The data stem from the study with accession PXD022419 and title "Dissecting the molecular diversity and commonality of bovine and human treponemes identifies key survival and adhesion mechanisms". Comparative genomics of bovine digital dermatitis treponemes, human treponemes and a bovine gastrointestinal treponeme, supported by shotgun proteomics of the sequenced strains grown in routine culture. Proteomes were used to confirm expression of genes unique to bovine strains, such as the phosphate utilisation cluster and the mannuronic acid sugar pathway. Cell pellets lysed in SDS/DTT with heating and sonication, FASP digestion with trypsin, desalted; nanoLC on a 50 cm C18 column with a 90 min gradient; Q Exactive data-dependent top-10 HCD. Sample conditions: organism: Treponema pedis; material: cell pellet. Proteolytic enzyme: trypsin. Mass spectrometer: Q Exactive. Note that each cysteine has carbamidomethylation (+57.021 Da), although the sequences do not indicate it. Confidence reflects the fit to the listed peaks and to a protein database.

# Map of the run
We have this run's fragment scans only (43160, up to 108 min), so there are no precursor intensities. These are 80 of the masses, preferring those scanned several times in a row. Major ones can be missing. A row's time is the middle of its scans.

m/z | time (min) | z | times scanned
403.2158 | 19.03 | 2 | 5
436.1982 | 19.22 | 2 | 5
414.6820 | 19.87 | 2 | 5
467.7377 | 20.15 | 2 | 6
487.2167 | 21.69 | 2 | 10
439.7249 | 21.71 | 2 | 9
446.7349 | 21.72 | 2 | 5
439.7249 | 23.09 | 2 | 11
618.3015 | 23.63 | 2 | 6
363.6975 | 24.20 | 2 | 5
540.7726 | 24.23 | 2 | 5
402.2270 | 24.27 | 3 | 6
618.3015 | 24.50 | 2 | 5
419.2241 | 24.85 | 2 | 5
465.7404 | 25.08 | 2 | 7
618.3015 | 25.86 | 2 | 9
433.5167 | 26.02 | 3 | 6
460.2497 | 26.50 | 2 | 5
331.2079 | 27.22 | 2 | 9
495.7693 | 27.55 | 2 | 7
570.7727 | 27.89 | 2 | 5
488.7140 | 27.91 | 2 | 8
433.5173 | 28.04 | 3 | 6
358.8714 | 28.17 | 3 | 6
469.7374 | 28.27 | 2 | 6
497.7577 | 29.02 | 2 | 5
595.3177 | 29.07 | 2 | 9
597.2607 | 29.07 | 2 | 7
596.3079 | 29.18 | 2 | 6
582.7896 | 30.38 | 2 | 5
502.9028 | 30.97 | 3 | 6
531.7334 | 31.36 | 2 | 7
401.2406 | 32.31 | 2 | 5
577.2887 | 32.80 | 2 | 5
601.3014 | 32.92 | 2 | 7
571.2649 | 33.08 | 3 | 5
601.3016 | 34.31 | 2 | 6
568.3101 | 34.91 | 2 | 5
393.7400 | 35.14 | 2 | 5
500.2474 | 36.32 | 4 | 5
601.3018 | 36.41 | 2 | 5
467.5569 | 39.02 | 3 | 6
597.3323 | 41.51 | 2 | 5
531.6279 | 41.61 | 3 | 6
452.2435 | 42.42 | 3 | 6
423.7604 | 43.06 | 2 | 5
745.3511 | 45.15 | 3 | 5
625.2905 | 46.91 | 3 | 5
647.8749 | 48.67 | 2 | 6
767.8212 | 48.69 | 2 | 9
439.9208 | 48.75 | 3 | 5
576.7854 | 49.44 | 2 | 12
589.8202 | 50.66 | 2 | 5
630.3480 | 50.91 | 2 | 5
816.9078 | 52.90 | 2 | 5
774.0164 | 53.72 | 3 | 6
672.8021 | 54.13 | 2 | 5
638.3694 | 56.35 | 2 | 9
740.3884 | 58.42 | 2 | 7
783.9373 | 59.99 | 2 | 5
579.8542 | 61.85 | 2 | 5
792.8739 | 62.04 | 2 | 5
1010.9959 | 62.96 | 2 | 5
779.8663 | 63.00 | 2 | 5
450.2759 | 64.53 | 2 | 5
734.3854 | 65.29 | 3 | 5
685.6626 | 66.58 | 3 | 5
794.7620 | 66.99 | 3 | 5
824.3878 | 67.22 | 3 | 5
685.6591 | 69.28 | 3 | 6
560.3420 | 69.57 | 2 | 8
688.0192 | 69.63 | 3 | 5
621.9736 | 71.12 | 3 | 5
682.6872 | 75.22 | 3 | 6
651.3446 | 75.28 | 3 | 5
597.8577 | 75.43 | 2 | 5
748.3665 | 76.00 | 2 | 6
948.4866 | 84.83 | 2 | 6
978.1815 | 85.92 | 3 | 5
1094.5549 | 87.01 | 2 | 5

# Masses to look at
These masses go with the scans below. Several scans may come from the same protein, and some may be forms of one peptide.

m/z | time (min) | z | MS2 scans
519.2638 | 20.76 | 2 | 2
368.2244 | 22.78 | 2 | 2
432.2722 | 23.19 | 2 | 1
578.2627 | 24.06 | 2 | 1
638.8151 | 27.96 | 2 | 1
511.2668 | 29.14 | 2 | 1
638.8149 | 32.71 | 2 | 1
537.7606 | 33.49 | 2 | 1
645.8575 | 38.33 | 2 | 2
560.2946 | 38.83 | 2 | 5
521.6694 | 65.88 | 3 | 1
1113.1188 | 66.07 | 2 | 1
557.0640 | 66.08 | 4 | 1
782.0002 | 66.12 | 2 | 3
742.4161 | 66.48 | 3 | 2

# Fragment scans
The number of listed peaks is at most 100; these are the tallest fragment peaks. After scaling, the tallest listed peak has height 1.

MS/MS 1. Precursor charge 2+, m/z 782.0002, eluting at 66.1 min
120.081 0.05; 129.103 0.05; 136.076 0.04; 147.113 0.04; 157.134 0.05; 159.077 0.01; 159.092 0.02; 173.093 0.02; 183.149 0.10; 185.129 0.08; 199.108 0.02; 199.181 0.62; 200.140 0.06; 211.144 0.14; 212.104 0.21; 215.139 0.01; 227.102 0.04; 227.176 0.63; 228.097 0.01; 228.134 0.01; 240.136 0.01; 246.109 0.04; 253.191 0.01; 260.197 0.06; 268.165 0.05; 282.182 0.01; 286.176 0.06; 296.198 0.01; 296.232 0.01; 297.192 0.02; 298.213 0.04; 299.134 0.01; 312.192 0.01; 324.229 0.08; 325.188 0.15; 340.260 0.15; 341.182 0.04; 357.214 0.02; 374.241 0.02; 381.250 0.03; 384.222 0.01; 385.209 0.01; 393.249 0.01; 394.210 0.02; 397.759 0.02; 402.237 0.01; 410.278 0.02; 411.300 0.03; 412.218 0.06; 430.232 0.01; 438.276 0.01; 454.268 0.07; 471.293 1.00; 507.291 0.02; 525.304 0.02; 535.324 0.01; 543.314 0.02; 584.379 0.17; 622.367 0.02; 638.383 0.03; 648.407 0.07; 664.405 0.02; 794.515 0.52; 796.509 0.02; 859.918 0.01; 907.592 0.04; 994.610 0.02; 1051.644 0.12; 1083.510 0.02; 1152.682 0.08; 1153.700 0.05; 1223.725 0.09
Ranked matches:
1. LILATGSLPILPNIK 0.99
Peak annotations:
129.103: y1-H2O+
147.113: y1+
157.134: LA-CO internal
159.077: TG internal
173.093: AT internal
183.149: LP-CO internal
185.129: LA internal
199.181: a2+
200.140: NI-CO internal
211.144: LP internal
212.104: PN internal
227.176: b2+
228.097: TGS-H2O internal
228.134: NI internal
246.109: TGS internal
260.197: y2+
268.165: LAT-H2O internal
286.176: LAT internal
298.213: ILA internal
324.229: LPI internal
325.188: LPN internal
340.260: b3+
357.214: y3-NH3+
374.241: y3+
397.759: y7++
411.300: b4+
454.268: y4-NH3+
471.293: y4+
535.324: PILPN internal
584.379: y5+
638.383: b7-H2O+
648.407: PILPNI internal
794.515: y7+
907.592: y8+
1051.644: y10+
1152.682: y11+
1223.725: y12+

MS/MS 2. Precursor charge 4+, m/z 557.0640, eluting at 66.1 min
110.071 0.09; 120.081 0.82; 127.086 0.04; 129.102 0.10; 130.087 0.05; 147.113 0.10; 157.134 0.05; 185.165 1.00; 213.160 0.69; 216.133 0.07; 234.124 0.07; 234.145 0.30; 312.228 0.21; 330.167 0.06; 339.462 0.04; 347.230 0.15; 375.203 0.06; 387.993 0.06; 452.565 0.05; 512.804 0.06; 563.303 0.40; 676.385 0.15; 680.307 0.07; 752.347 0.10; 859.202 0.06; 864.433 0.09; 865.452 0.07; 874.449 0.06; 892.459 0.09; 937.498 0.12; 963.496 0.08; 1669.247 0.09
Ranked matches:
1. IVVIGANHAGTAAINFLTDLSK 0.90
Peak annotations:
110.071: H immonium
120.081: F immonium
129.102: y1-H2O+
130.087: y1-NH3+
147.113: y1+
185.165: a2+
213.160: b2+
216.133: y2-H2O+
234.145: y2+
312.228: b3+
330.167: LTD internal
347.230: y3+
375.203: INF internal
563.303: y5+
676.385: y6+
892.459: y18-NH3++
937.498: y8+

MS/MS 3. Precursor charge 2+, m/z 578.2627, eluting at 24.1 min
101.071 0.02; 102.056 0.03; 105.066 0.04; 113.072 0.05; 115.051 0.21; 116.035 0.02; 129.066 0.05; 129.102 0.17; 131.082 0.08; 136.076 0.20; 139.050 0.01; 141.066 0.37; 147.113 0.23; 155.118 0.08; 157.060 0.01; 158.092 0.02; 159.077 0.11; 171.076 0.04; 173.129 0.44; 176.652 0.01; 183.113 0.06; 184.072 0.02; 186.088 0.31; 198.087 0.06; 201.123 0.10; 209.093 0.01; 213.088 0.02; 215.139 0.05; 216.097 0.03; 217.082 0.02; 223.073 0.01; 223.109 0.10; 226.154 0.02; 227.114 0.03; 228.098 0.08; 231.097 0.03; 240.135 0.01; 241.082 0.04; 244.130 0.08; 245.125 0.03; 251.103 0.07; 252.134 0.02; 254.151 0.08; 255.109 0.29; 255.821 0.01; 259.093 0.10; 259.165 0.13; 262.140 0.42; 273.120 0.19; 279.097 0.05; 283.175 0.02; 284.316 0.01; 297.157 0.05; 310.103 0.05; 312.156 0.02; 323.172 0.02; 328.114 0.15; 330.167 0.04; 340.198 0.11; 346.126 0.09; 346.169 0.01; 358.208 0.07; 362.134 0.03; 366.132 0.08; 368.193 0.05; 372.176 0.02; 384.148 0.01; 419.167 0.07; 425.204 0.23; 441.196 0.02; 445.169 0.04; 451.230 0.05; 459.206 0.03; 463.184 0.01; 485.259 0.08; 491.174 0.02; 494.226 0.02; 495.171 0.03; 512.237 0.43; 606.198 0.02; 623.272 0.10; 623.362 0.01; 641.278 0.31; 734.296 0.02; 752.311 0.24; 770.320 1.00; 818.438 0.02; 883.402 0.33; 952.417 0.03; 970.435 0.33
Ranked matches:
1. GGASIEESYDK 0.99
Peak annotations:
101.071: GA-CO internal
102.056: E immonium
115.051: b2+
129.066: GA internal
129.102: y1-H2O+
131.082: AS-CO internal
136.076: Y immonium
141.066: AS-H2O internal
147.113: y1+
158.092: a3+
159.077: AS internal
173.129: SI-CO internal
183.113: SI-H2O internal
186.088: b3+
198.087: GAS-H2O internal
201.123: SI internal
216.097: GAS internal
217.082: ES internal
223.109: SY-CO internal
231.097: EE-CO internal
241.082: EE-H2O internal
244.130: y2-H2O+
245.125: a4+
251.103: SY internal
255.109: b4-H2O+
259.093: EE internal
262.140: y2+
273.120: b4+
279.097: YD internal
312.156: SIE-H2O internal
328.114: EES-H2O internal
330.167: SIE internal
346.126: EES internal
366.132: SYD internal
368.193: b5-H2O+
372.176: IEE internal
425.204: y3+
459.206: SIEE internal
494.226: y4-H2O+
495.171: ESYD internal
512.237: y4+
623.272: y5-H2O+
641.278: y5+
752.311: y6-H2O+
770.320: y6+
883.402: y7+
970.435: y8+

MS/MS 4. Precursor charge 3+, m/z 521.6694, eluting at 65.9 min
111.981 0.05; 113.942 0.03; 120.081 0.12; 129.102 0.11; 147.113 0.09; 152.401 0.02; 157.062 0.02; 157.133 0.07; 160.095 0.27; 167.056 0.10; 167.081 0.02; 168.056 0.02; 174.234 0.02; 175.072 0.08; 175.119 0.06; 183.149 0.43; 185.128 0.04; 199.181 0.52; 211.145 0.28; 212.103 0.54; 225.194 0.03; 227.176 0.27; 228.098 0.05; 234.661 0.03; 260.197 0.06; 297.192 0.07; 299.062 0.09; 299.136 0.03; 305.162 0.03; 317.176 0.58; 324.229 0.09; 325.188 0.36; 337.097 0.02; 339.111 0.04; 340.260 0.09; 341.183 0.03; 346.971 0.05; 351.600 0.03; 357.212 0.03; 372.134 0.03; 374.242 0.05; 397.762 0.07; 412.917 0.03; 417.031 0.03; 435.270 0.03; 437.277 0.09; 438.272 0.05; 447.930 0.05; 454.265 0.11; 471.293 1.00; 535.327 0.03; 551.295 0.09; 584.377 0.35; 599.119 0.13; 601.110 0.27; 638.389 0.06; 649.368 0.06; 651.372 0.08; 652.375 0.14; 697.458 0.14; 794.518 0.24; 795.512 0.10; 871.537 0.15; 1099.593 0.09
Same neutral mass as scan 1, in a different charge state and at about the same time. Recurring here: scan 1's b3+, y1+, y2+, y3+, y4+, y5+, y7+ and y7++.
Ranked matches:
1. LILATGSLPILPNIK 0.99
Peak annotations:
129.102: y1-H2O+
147.113: y1+
199.181: a2+
227.176: b2+
260.197: y2+
324.229: LPI internal
325.188: LPN internal
340.260: b3+
357.212: y3-NH3+
374.242: y3+
397.762: y7++
438.272: ILPN internal
454.265: y4-NH3+
471.293: y4+
535.327: PILPN internal
584.377: y5+
638.389: b7-H2O+
697.458: y6+
794.518: y7+

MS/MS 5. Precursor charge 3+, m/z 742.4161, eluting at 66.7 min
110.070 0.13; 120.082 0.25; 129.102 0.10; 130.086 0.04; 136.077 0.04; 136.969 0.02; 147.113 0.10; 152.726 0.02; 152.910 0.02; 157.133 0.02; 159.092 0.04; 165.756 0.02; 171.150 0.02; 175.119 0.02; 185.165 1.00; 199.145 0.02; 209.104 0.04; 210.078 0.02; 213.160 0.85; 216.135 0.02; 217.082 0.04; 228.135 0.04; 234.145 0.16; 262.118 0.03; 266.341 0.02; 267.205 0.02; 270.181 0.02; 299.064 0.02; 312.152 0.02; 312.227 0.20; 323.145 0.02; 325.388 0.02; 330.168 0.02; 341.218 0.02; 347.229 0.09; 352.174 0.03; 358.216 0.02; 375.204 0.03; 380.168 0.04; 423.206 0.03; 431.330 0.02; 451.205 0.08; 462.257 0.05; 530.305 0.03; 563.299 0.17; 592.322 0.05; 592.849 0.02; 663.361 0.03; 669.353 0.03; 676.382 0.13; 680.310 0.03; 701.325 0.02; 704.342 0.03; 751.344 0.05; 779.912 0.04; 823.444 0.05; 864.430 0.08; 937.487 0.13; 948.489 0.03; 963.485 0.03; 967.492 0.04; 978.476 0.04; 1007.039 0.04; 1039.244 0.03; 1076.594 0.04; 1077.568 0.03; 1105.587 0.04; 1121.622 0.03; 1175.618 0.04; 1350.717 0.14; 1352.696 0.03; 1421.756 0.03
The same neutral mass as scan 2, at another charge. Recurring here: scan 2's b2+, b3+, y1+, y2+, y3+, y5+, y6+ and y8+.
Ranked matches:
1. IVVIGANHAGTAAINFLTDLSK 0.99
Peak annotations:
110.070: H immonium
120.082: F immonium
129.102: y1-H2O+
130.086: y1-NH3+
147.113: y1+
171.150: VV-CO internal
185.165: a2+
199.145: VV internal
209.104: HA internal
213.160: b2+
216.135: y2-H2O+
217.082: TD internal
228.135: IN internal
234.145: y2+
262.118: NF internal
270.181: VIG internal
312.227: b3+
323.145: ANH internal
341.218: VIGA internal
347.229: y3+
375.204: INF internal
380.168: GANH internal
462.257: y4+
563.299: y5+
676.382: y6+
779.912: y15++
823.444: y7+
937.487: y8+
948.489: y19-H2O++
1007.039: y20++
1121.622: y10+
1175.618: y11-NH3+
1350.717: y13+
1421.756: y14+

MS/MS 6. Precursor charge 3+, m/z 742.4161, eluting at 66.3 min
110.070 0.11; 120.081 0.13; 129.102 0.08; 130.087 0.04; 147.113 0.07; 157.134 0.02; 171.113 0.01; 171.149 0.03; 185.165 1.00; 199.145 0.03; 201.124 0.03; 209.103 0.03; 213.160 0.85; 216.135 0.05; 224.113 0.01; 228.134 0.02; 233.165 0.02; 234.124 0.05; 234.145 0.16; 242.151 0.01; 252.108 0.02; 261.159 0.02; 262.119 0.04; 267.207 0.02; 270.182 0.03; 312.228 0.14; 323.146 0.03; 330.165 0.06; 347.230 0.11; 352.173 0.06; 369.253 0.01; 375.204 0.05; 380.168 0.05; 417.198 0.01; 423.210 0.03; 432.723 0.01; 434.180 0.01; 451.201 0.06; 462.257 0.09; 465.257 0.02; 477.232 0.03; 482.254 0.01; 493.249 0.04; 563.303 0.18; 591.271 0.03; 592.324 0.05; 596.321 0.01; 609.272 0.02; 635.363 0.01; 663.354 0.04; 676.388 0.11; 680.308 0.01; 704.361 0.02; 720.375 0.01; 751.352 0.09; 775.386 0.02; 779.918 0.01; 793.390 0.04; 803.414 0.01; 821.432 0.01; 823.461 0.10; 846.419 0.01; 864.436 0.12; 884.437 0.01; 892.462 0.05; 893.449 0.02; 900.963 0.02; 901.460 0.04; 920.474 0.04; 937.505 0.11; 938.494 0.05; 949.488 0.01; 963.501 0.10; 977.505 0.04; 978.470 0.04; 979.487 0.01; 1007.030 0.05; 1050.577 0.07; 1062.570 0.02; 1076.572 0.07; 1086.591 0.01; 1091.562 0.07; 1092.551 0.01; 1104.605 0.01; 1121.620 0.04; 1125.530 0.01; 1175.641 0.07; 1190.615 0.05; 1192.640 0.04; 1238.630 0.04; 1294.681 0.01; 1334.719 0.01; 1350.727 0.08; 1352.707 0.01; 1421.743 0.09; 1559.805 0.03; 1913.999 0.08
Same precursor as scan 5 and at about the same time. Shared peaks include scan 5's y6+, y7+, y8+, y10+, y13+, y14+, y15++ and y20++.
Ranked matches:
1. IVVIGANHAGTAAINFLTDLSK 0.99
Peak annotations:
110.070: H immonium
120.081: F immonium
129.102: y1-H2O+
130.087: y1-NH3+
147.113: y1+
171.113: IG internal
171.149: VV-CO internal
185.165: a2+
199.145: VV internal
201.124: LS internal
209.103: HA internal
213.160: b2+
216.135: y2-H2O+
224.113: NH-CO internal
228.134: IN internal
233.165: FL-CO internal
234.124: NF-CO internal
234.145: y2+
242.151: IGA internal
252.108: NH internal
261.159: FL internal
262.119: NF internal
270.182: VIG internal
312.228: b3+
323.146: ANH internal
330.165: LTD internal
347.230: y3+
369.253: VVIG internal
375.204: INF internal
380.168: GANH internal
417.198: TDLS internal
462.257: y4+
477.232: FLTD internal
563.303: y5+
676.388: y6+
779.918: y15++
823.461: y7+
892.462: y18-NH3++
900.963: y18++
901.460: y18++ M+1
920.474: y8-NH3+
937.505: y8+
1007.030: y20++
1050.577: y9+
1086.591: b12-H2O+
1104.605: b12+
1121.620: y10+
1175.641: b13+
1192.640: y11+
1350.727: y13+
1421.743: y14+
1913.999: y19+

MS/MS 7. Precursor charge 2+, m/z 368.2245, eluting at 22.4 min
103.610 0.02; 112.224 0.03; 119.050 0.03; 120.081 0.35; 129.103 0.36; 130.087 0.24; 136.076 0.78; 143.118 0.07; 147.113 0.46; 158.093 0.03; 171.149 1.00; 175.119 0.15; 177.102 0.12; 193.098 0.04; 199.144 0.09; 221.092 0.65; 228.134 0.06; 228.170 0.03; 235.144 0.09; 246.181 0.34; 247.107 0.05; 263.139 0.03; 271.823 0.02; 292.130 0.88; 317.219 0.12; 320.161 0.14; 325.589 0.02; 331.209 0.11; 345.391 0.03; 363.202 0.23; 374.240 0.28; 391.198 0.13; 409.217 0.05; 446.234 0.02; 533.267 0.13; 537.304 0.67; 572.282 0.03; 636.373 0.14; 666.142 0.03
Ranked matches:
1. VVYGAVK 0.99
Peak annotations:
129.103: y1-H2O+
130.087: y1-NH3+
136.076: Y immonium
147.113: y1+
171.149: a2+
193.098: YG-CO internal
199.144: b2+
221.092: YG internal
228.134: GAV internal
228.170: y2-H2O+
235.144: VY-CO internal
246.181: y2+
263.139: VY internal
292.130: YGA internal
317.219: y3+
320.161: VYG internal
374.240: y4+
391.198: VYGA internal
537.304: y5+
636.373: y6+

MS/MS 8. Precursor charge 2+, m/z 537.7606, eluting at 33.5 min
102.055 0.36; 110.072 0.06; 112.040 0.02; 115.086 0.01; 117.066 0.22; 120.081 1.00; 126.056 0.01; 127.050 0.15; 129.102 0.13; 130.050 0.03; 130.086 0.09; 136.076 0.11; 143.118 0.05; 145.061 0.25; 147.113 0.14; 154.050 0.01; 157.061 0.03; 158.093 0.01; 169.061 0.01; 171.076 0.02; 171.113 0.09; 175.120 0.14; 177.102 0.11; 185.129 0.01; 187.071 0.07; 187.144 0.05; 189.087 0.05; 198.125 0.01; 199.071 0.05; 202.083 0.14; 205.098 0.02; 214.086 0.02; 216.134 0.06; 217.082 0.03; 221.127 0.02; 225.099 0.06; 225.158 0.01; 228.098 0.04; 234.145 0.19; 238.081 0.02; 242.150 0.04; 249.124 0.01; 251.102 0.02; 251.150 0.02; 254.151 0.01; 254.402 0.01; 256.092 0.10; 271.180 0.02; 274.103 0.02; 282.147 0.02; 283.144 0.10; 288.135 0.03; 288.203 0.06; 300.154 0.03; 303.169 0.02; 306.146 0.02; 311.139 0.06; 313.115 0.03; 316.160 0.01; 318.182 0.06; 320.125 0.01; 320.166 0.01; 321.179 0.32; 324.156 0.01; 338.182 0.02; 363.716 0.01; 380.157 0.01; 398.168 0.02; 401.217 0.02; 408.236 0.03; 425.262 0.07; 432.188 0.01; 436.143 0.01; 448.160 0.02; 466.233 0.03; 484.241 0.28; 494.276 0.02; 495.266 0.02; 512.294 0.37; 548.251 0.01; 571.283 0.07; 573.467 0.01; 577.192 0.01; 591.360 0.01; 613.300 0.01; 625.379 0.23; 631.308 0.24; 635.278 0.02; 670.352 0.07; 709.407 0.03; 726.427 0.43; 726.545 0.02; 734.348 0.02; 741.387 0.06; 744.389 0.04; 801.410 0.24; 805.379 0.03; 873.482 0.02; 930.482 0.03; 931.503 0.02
Ranked matches:
1. GSEGLFYSSK 0.99
Peak annotations:
102.055: E immonium
117.066: a2+
120.081: F immonium
127.050: b2-H2O+
129.102: y1-H2O+
130.086: y1-NH3+
136.076: Y immonium
143.118: GL-CO internal
145.061: b2+
147.113: y1+
169.061: EG-H2O internal
171.113: GL internal
187.071: EG internal
189.087: SE-CO internal
199.071: SE-H2O internal
216.134: y2-H2O+
217.082: SE internal
234.145: y2+
251.102: YS internal
256.092: b3-H2O+
274.103: b3+
282.147: EGL-H2O internal
283.144: FY-CO internal
300.154: EGL internal
303.169: y3-H2O+
311.139: FY internal
313.115: b4-H2O+
316.160: y5++
318.182: GLF internal
321.179: y3+
398.168: FYS internal
401.217: y7++
466.233: y4-H2O+
484.241: y4+
613.300: y5-H2O+
631.308: y5+
744.389: y6+
801.410: y7+
Likely co-fragmented peptide: SGGFTISHLR (2+, m/z 537.79): y1+ 175.120, b3+ 202.083, y2+ 288.203, y3+ 425.262, y4+ 512.294, y5+ 625.379, y6+ 726.427

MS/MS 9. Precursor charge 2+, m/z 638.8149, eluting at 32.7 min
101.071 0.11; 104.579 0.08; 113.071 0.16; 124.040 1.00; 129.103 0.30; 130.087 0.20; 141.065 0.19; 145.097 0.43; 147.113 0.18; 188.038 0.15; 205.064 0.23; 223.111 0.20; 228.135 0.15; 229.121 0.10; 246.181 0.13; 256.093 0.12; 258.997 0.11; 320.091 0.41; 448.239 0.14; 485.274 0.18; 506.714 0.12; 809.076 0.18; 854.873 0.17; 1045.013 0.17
Ranked matches:
1. GM(ox)DLENVQQVK 0.90
Peak annotations:
101.071: Q immonium
129.103: y1-H2O+
130.087: y1-NH3+
141.065: b2-CH4SO+
147.113: y1+
205.064: b2+
246.181: y2+
256.093: b3-CH4SO+
320.091: b3+
485.274: y4-NH3+

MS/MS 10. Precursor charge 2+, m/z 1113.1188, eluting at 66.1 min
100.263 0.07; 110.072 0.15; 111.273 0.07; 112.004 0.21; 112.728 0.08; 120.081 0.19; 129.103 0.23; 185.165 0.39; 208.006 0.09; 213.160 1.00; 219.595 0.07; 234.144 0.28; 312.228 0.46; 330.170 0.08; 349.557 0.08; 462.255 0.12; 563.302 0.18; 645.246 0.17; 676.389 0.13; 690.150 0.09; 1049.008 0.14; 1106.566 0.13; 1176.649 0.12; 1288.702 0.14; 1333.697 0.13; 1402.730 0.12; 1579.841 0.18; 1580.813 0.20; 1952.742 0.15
Same neutral mass as scan 5, in a different charge state. Recurring here: scan 5's b2+, b3+, y2+, y4+, y5+ and y6+.
Ranked matches:
1. IVVIGANHAGTAAINFLTDLSK 0.90
Peak annotations:
110.072: H immonium
120.081: F immonium
129.103: y1-H2O+
185.165: a2+
213.160: b2+
234.144: y2+
312.228: b3+
462.255: y4+
563.302: y5+
676.389: y6+
1333.697: y13-NH3+

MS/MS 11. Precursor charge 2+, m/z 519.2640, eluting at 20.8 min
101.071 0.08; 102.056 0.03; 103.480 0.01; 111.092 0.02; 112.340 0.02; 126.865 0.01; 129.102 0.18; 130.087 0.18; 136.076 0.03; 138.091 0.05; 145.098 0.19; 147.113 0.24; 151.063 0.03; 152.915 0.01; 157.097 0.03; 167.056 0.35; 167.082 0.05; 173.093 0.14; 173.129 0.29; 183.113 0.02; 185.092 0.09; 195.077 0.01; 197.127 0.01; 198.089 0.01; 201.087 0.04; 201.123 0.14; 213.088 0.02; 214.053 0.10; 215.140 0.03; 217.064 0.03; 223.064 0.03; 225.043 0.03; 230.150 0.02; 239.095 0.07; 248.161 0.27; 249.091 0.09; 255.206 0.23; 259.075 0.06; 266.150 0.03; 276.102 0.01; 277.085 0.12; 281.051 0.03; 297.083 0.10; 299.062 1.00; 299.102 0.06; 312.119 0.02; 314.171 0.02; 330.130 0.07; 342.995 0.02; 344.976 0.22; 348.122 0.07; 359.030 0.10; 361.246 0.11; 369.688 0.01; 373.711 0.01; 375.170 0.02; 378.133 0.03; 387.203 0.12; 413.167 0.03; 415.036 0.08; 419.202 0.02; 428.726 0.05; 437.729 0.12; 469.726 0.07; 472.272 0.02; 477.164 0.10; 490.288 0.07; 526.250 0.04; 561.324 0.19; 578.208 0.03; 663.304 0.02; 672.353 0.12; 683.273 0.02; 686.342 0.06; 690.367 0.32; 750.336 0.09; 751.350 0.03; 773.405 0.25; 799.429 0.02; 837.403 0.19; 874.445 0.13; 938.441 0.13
Ranked matches:
1. VTM(ox)EAEITK 0.99
Peak annotations:
102.056: E immonium
129.102: y1-H2O+
130.087: y1-NH3+
147.113: y1+
173.129: a2+
183.113: b2-H2O+
201.123: b2+
230.150: y2-H2O+
248.161: y2+
312.119: EAE-H2O internal
314.171: AEI internal
330.130: EAE internal
348.122: M(ox)EA internal
361.246: y3+
378.133: TM(ox)E internal
387.203: y7-CH4SO++
419.202: y7++
437.729: y8-CH4SO++
469.726: y8++
472.272: y4-H2O+
477.164: M(ox)EAE internal
490.288: y4+
561.324: y5+
672.353: y6-H2O+
690.367: y6+
773.405: y7-CH4SO+
837.403: y7+
938.441: y8+

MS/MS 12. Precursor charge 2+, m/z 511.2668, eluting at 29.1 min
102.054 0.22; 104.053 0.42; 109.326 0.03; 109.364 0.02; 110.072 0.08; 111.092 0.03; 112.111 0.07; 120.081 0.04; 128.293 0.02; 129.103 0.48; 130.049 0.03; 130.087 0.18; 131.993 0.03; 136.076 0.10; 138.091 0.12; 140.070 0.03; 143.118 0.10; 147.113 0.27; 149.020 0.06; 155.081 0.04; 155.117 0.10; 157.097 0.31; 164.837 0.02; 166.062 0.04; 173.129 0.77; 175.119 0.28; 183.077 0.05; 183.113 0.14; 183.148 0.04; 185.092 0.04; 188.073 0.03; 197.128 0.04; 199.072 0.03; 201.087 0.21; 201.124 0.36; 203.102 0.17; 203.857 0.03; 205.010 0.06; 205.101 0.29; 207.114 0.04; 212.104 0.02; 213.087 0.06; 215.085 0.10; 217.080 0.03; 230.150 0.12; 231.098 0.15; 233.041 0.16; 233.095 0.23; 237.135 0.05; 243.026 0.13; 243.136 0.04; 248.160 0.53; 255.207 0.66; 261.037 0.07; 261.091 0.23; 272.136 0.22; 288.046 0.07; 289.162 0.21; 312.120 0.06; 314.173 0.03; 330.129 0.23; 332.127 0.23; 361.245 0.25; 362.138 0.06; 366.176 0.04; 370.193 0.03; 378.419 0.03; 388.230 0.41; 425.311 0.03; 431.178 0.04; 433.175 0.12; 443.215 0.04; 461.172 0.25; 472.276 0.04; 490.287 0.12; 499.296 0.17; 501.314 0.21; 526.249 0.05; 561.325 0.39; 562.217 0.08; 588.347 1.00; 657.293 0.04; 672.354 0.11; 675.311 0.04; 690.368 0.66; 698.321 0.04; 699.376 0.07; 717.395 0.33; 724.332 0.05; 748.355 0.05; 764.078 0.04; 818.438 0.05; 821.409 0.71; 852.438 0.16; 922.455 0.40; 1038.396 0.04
Against scan 11, this peptide measures about 15.99 Da lighter. Shared peaks include that scan's b2+, y1+, y2+, y3+, y4+, y5+ and y6+. Shifted by that mass: that scan's y7+ to 821.409, y8+ to 922.455.
Ranked matches:
1. VTMEAEITK 0.99
Peak annotations:
102.054: E immonium
104.053: M immonium
129.103: y1-H2O+
130.087: y1-NH3+
147.113: y1+
173.129: a2+
183.113: b2-H2O+
201.124: b2+
230.150: y2-H2O+
237.135: y4-NH3++
248.160: y2+
312.120: EAE-H2O internal
314.173: AEI internal
330.129: EAE internal
332.127: MEA internal
361.245: y3+
362.138: TME internal
433.175: TMEA internal
443.215: EAEI internal
461.172: MEAE internal
472.276: y4-H2O+
490.287: y4+
561.325: y5+
672.354: y6-H2O+
690.368: y6+
821.409: y7+
922.455: y8+

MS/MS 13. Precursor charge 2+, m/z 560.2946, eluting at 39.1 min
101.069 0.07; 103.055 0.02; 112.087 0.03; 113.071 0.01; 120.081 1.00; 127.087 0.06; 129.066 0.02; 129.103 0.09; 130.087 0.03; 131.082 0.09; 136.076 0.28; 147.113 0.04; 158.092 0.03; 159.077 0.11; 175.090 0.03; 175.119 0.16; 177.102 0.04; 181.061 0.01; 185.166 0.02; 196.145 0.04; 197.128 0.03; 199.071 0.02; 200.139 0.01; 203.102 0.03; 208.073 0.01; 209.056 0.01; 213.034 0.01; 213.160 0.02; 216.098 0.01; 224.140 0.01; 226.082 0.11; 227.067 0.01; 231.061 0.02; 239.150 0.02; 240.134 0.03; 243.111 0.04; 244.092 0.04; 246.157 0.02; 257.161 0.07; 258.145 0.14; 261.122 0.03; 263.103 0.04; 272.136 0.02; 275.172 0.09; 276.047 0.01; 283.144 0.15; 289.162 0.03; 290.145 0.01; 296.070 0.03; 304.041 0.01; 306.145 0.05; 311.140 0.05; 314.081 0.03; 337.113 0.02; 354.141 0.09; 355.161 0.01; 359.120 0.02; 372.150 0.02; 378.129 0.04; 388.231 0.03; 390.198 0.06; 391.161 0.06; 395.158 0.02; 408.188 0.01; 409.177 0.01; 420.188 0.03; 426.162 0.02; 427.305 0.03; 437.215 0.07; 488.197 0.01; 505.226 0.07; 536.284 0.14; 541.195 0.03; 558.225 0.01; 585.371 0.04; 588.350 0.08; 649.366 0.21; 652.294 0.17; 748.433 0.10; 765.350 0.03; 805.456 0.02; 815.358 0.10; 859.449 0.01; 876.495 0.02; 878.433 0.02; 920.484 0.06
Ranked matches:
1. ENQVIVFDR 0.99
Peak annotations:
112.087: R-NH3 immonium
120.081: F immonium
158.092: y1-NH3+
175.119: y1+
185.166: VI-CO internal
213.160: VI internal
216.098: a2+
226.082: b2-H2O+
227.067: b2-NH3+
243.111: NQ internal
244.092: b2+
263.103: FD internal
272.136: y2-H2O+
290.145: y2+
354.141: b3-H2O+
372.150: b3+
420.188: y3-NH3+
437.215: y3+
536.284: y4+
649.366: y5+
748.433: y6+
876.495: y7+
Likely co-fragmented peptide: TGFYFDDQK (2+, m/z 560.75): y1+ 147.113, b2+ 159.077, y2+ 275.172, b3+ 306.145, y3+ 390.198, y4+ 505.226, y5+ 652.294, y6+ 815.358

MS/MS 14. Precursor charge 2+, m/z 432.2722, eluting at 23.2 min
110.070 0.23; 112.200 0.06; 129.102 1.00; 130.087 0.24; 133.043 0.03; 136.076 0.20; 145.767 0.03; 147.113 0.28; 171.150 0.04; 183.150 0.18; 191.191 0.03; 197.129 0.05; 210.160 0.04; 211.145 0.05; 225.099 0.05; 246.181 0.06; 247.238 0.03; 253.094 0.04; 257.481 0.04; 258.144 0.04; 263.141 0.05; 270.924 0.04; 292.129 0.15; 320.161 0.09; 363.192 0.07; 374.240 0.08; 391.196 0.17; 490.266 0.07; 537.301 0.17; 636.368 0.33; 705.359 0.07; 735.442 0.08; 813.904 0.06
Against scan 7, this peptide measures about 128.10 Da heavier. Shared peaks include scan 7's y1+, y2+, y4+, y5+ and y6+.
Ranked matches:
1. KVVYGAVK 0.99
Peak annotations:
129.102: y1-H2O+
130.087: y1-NH3+
136.076: Y immonium
147.113: y1+
210.160: b2-H2O+
211.145: b2-NH3+
246.181: y2+
292.129: YGA internal
320.161: VYG internal
374.240: y4+
391.196: VYGA internal
537.301: y5+
636.368: y6+
735.442: y7+

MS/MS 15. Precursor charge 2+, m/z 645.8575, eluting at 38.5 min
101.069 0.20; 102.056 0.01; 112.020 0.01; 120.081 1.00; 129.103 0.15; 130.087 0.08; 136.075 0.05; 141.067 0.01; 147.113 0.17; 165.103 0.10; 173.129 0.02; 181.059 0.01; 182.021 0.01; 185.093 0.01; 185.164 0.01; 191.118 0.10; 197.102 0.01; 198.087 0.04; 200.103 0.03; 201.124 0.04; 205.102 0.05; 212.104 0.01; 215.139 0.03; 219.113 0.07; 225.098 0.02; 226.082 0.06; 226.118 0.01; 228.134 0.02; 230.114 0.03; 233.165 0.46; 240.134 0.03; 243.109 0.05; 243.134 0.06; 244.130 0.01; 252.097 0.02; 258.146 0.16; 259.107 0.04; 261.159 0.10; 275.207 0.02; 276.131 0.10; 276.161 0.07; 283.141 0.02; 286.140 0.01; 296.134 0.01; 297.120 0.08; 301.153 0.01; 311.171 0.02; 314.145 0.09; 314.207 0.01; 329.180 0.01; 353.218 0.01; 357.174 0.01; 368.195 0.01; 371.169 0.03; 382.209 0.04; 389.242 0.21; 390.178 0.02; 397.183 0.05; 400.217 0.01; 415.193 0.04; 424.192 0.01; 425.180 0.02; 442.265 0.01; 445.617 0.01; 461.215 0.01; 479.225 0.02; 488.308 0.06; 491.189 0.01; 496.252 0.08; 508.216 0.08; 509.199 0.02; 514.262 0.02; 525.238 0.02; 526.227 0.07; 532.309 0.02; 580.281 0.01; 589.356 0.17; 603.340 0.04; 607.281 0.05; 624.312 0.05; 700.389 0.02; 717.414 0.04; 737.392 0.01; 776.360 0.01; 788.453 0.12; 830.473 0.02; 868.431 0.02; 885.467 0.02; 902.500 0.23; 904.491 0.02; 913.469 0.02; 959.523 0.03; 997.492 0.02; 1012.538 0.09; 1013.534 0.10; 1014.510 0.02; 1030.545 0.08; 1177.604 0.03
Ranked matches:
1. IFQNAQTVIEK 0.99
Peak annotations:
102.056: E immonium
120.081: F immonium
129.103: y1-H2O+
130.087: y1-NH3+
147.113: y1+
173.129: TV-CO internal
200.103: AQ internal
201.124: TV internal
212.104: QT-H2O internal
215.139: IE-CO internal
230.114: QT internal
233.165: a2+
243.109: QN internal
243.134: IE internal
258.146: y2-H2O+
261.159: b2+
283.141: AQT-H2O internal
301.153: AQT internal
311.171: QTV-H2O internal
314.145: QNA internal
314.207: TVI internal
329.180: QTV internal
389.242: y3+
390.178: FQN internal
400.217: AQTV internal
415.193: NAQT internal
442.265: QTVI internal
461.215: FQNA internal
488.308: y4+
589.356: y5+
700.389: y6-NH3+
717.414: y6+
788.453: y7+
885.467: y8-NH3+
902.500: y8+
1012.538: y9-H2O+
1013.534: y9-NH3+
1030.545: y9+

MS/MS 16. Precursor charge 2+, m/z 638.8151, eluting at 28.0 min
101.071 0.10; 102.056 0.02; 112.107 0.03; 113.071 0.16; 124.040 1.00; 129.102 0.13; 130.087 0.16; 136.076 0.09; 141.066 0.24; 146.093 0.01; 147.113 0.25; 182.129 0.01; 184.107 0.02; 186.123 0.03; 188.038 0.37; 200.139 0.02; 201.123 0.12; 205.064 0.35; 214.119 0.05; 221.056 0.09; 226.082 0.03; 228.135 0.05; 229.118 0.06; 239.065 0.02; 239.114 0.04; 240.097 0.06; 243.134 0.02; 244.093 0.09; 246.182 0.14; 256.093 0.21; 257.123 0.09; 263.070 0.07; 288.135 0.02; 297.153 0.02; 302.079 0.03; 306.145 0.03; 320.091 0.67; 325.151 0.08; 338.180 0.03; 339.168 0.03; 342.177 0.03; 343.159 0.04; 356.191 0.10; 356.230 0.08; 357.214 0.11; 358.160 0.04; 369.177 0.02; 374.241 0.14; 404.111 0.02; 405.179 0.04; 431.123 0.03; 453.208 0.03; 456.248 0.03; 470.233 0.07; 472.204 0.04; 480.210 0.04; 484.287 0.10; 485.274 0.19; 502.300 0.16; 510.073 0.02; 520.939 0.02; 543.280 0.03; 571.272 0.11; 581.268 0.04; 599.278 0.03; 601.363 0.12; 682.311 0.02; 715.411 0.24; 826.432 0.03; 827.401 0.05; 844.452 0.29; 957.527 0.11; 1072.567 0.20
The same precursor as scan 9, but 5 min earlier. The peaks in common include scan 9's b2+, b3+, y1+ and y2+.
Ranked matches:
1. GM(ox)DLENVQQVK 0.99
Peak annotations:
101.071: Q immonium
102.056: E immonium
129.102: y1-H2O+
130.087: y1-NH3+
141.066: b2-CH4SO+
147.113: y1+
186.123: NV-CO internal
200.139: VQ-CO internal
201.123: DL-CO internal
205.064: b2+
214.119: NV internal
226.082: EN-H2O internal
228.135: VQ internal
229.118: DL internal
243.134: LE internal
244.093: EN internal
246.182: y2+
256.093: b3-CH4SO+
257.123: QQ internal
263.070: M(ox)D internal
302.079: b3-H2O+
320.091: b3+
325.151: ENV-H2O internal
342.177: NVQ internal
343.159: ENV internal
356.191: VQQ internal
356.230: y3-H2O+
357.214: y3-NH3+
358.160: DLE internal
369.177: b4-CH4SO+
374.241: y3+
456.248: LENV internal
470.233: NVQQ internal
472.204: DLEN internal
484.287: y4-H2O+
485.274: y4-NH3+
502.300: y4+
601.363: y5+
715.411: y6+
826.432: y7-H2O+
844.452: y7+
957.527: y8+
1072.567: y9+

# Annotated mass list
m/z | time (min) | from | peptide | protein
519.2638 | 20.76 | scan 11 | VTM(ox)EAEITK | NADH oxidase (S5ZYX1)
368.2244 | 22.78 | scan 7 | VVYGAVK | NADH oxidase (S5ZYX1)
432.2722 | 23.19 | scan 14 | KVVYGAVK | NADH oxidase (S5ZYX1)
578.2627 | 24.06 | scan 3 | GGASIEESYDK | NADH oxidase (S5ZYX1)
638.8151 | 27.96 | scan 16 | GM(ox)DLENVQQVK | NADH oxidase (S5ZYX1)
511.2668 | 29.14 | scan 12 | VTMEAEITK | NADH oxidase (S5ZYX1)
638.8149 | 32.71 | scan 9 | GM(ox)DLENVQQVK | NADH oxidase (S5ZYX1)
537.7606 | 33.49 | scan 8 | GSEGLFYSSK | NADH oxidase (S5ZYX1)
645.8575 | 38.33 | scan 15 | IFQNAQTVIEK | NADH oxidase (S5ZYX1)
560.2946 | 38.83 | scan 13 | ENQVIVFDR | NADH oxidase (S5ZYX1)
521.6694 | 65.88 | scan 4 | LILATGSLPILPNIK | NADH oxidase (S5ZYX1)
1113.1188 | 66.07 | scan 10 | IVVIGANHAGTAAINFLTDLSK | NADH oxidase (S5ZYX1)
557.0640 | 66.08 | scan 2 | IVVIGANHAGTAAINFLTDLSK | NADH oxidase (S5ZYX1)
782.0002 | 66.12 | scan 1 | LILATGSLPILPNIK | NADH oxidase (S5ZYX1)
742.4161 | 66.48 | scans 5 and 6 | IVVIGANHAGTAAINFLTDLSK | NADH oxidase (S5ZYX1)

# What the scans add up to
- Scans 1, 2, 3, 4, 5, 6, 7, 8, 9, 10, 11, 12, 13, 14, 15 and 16: 10 peptides of NADH oxidase (TPE_0842, S5ZYX1, Treponema pedis). These scans cover residues 16-46, 67-76, 86-94 and 100-155 of its 456 residues.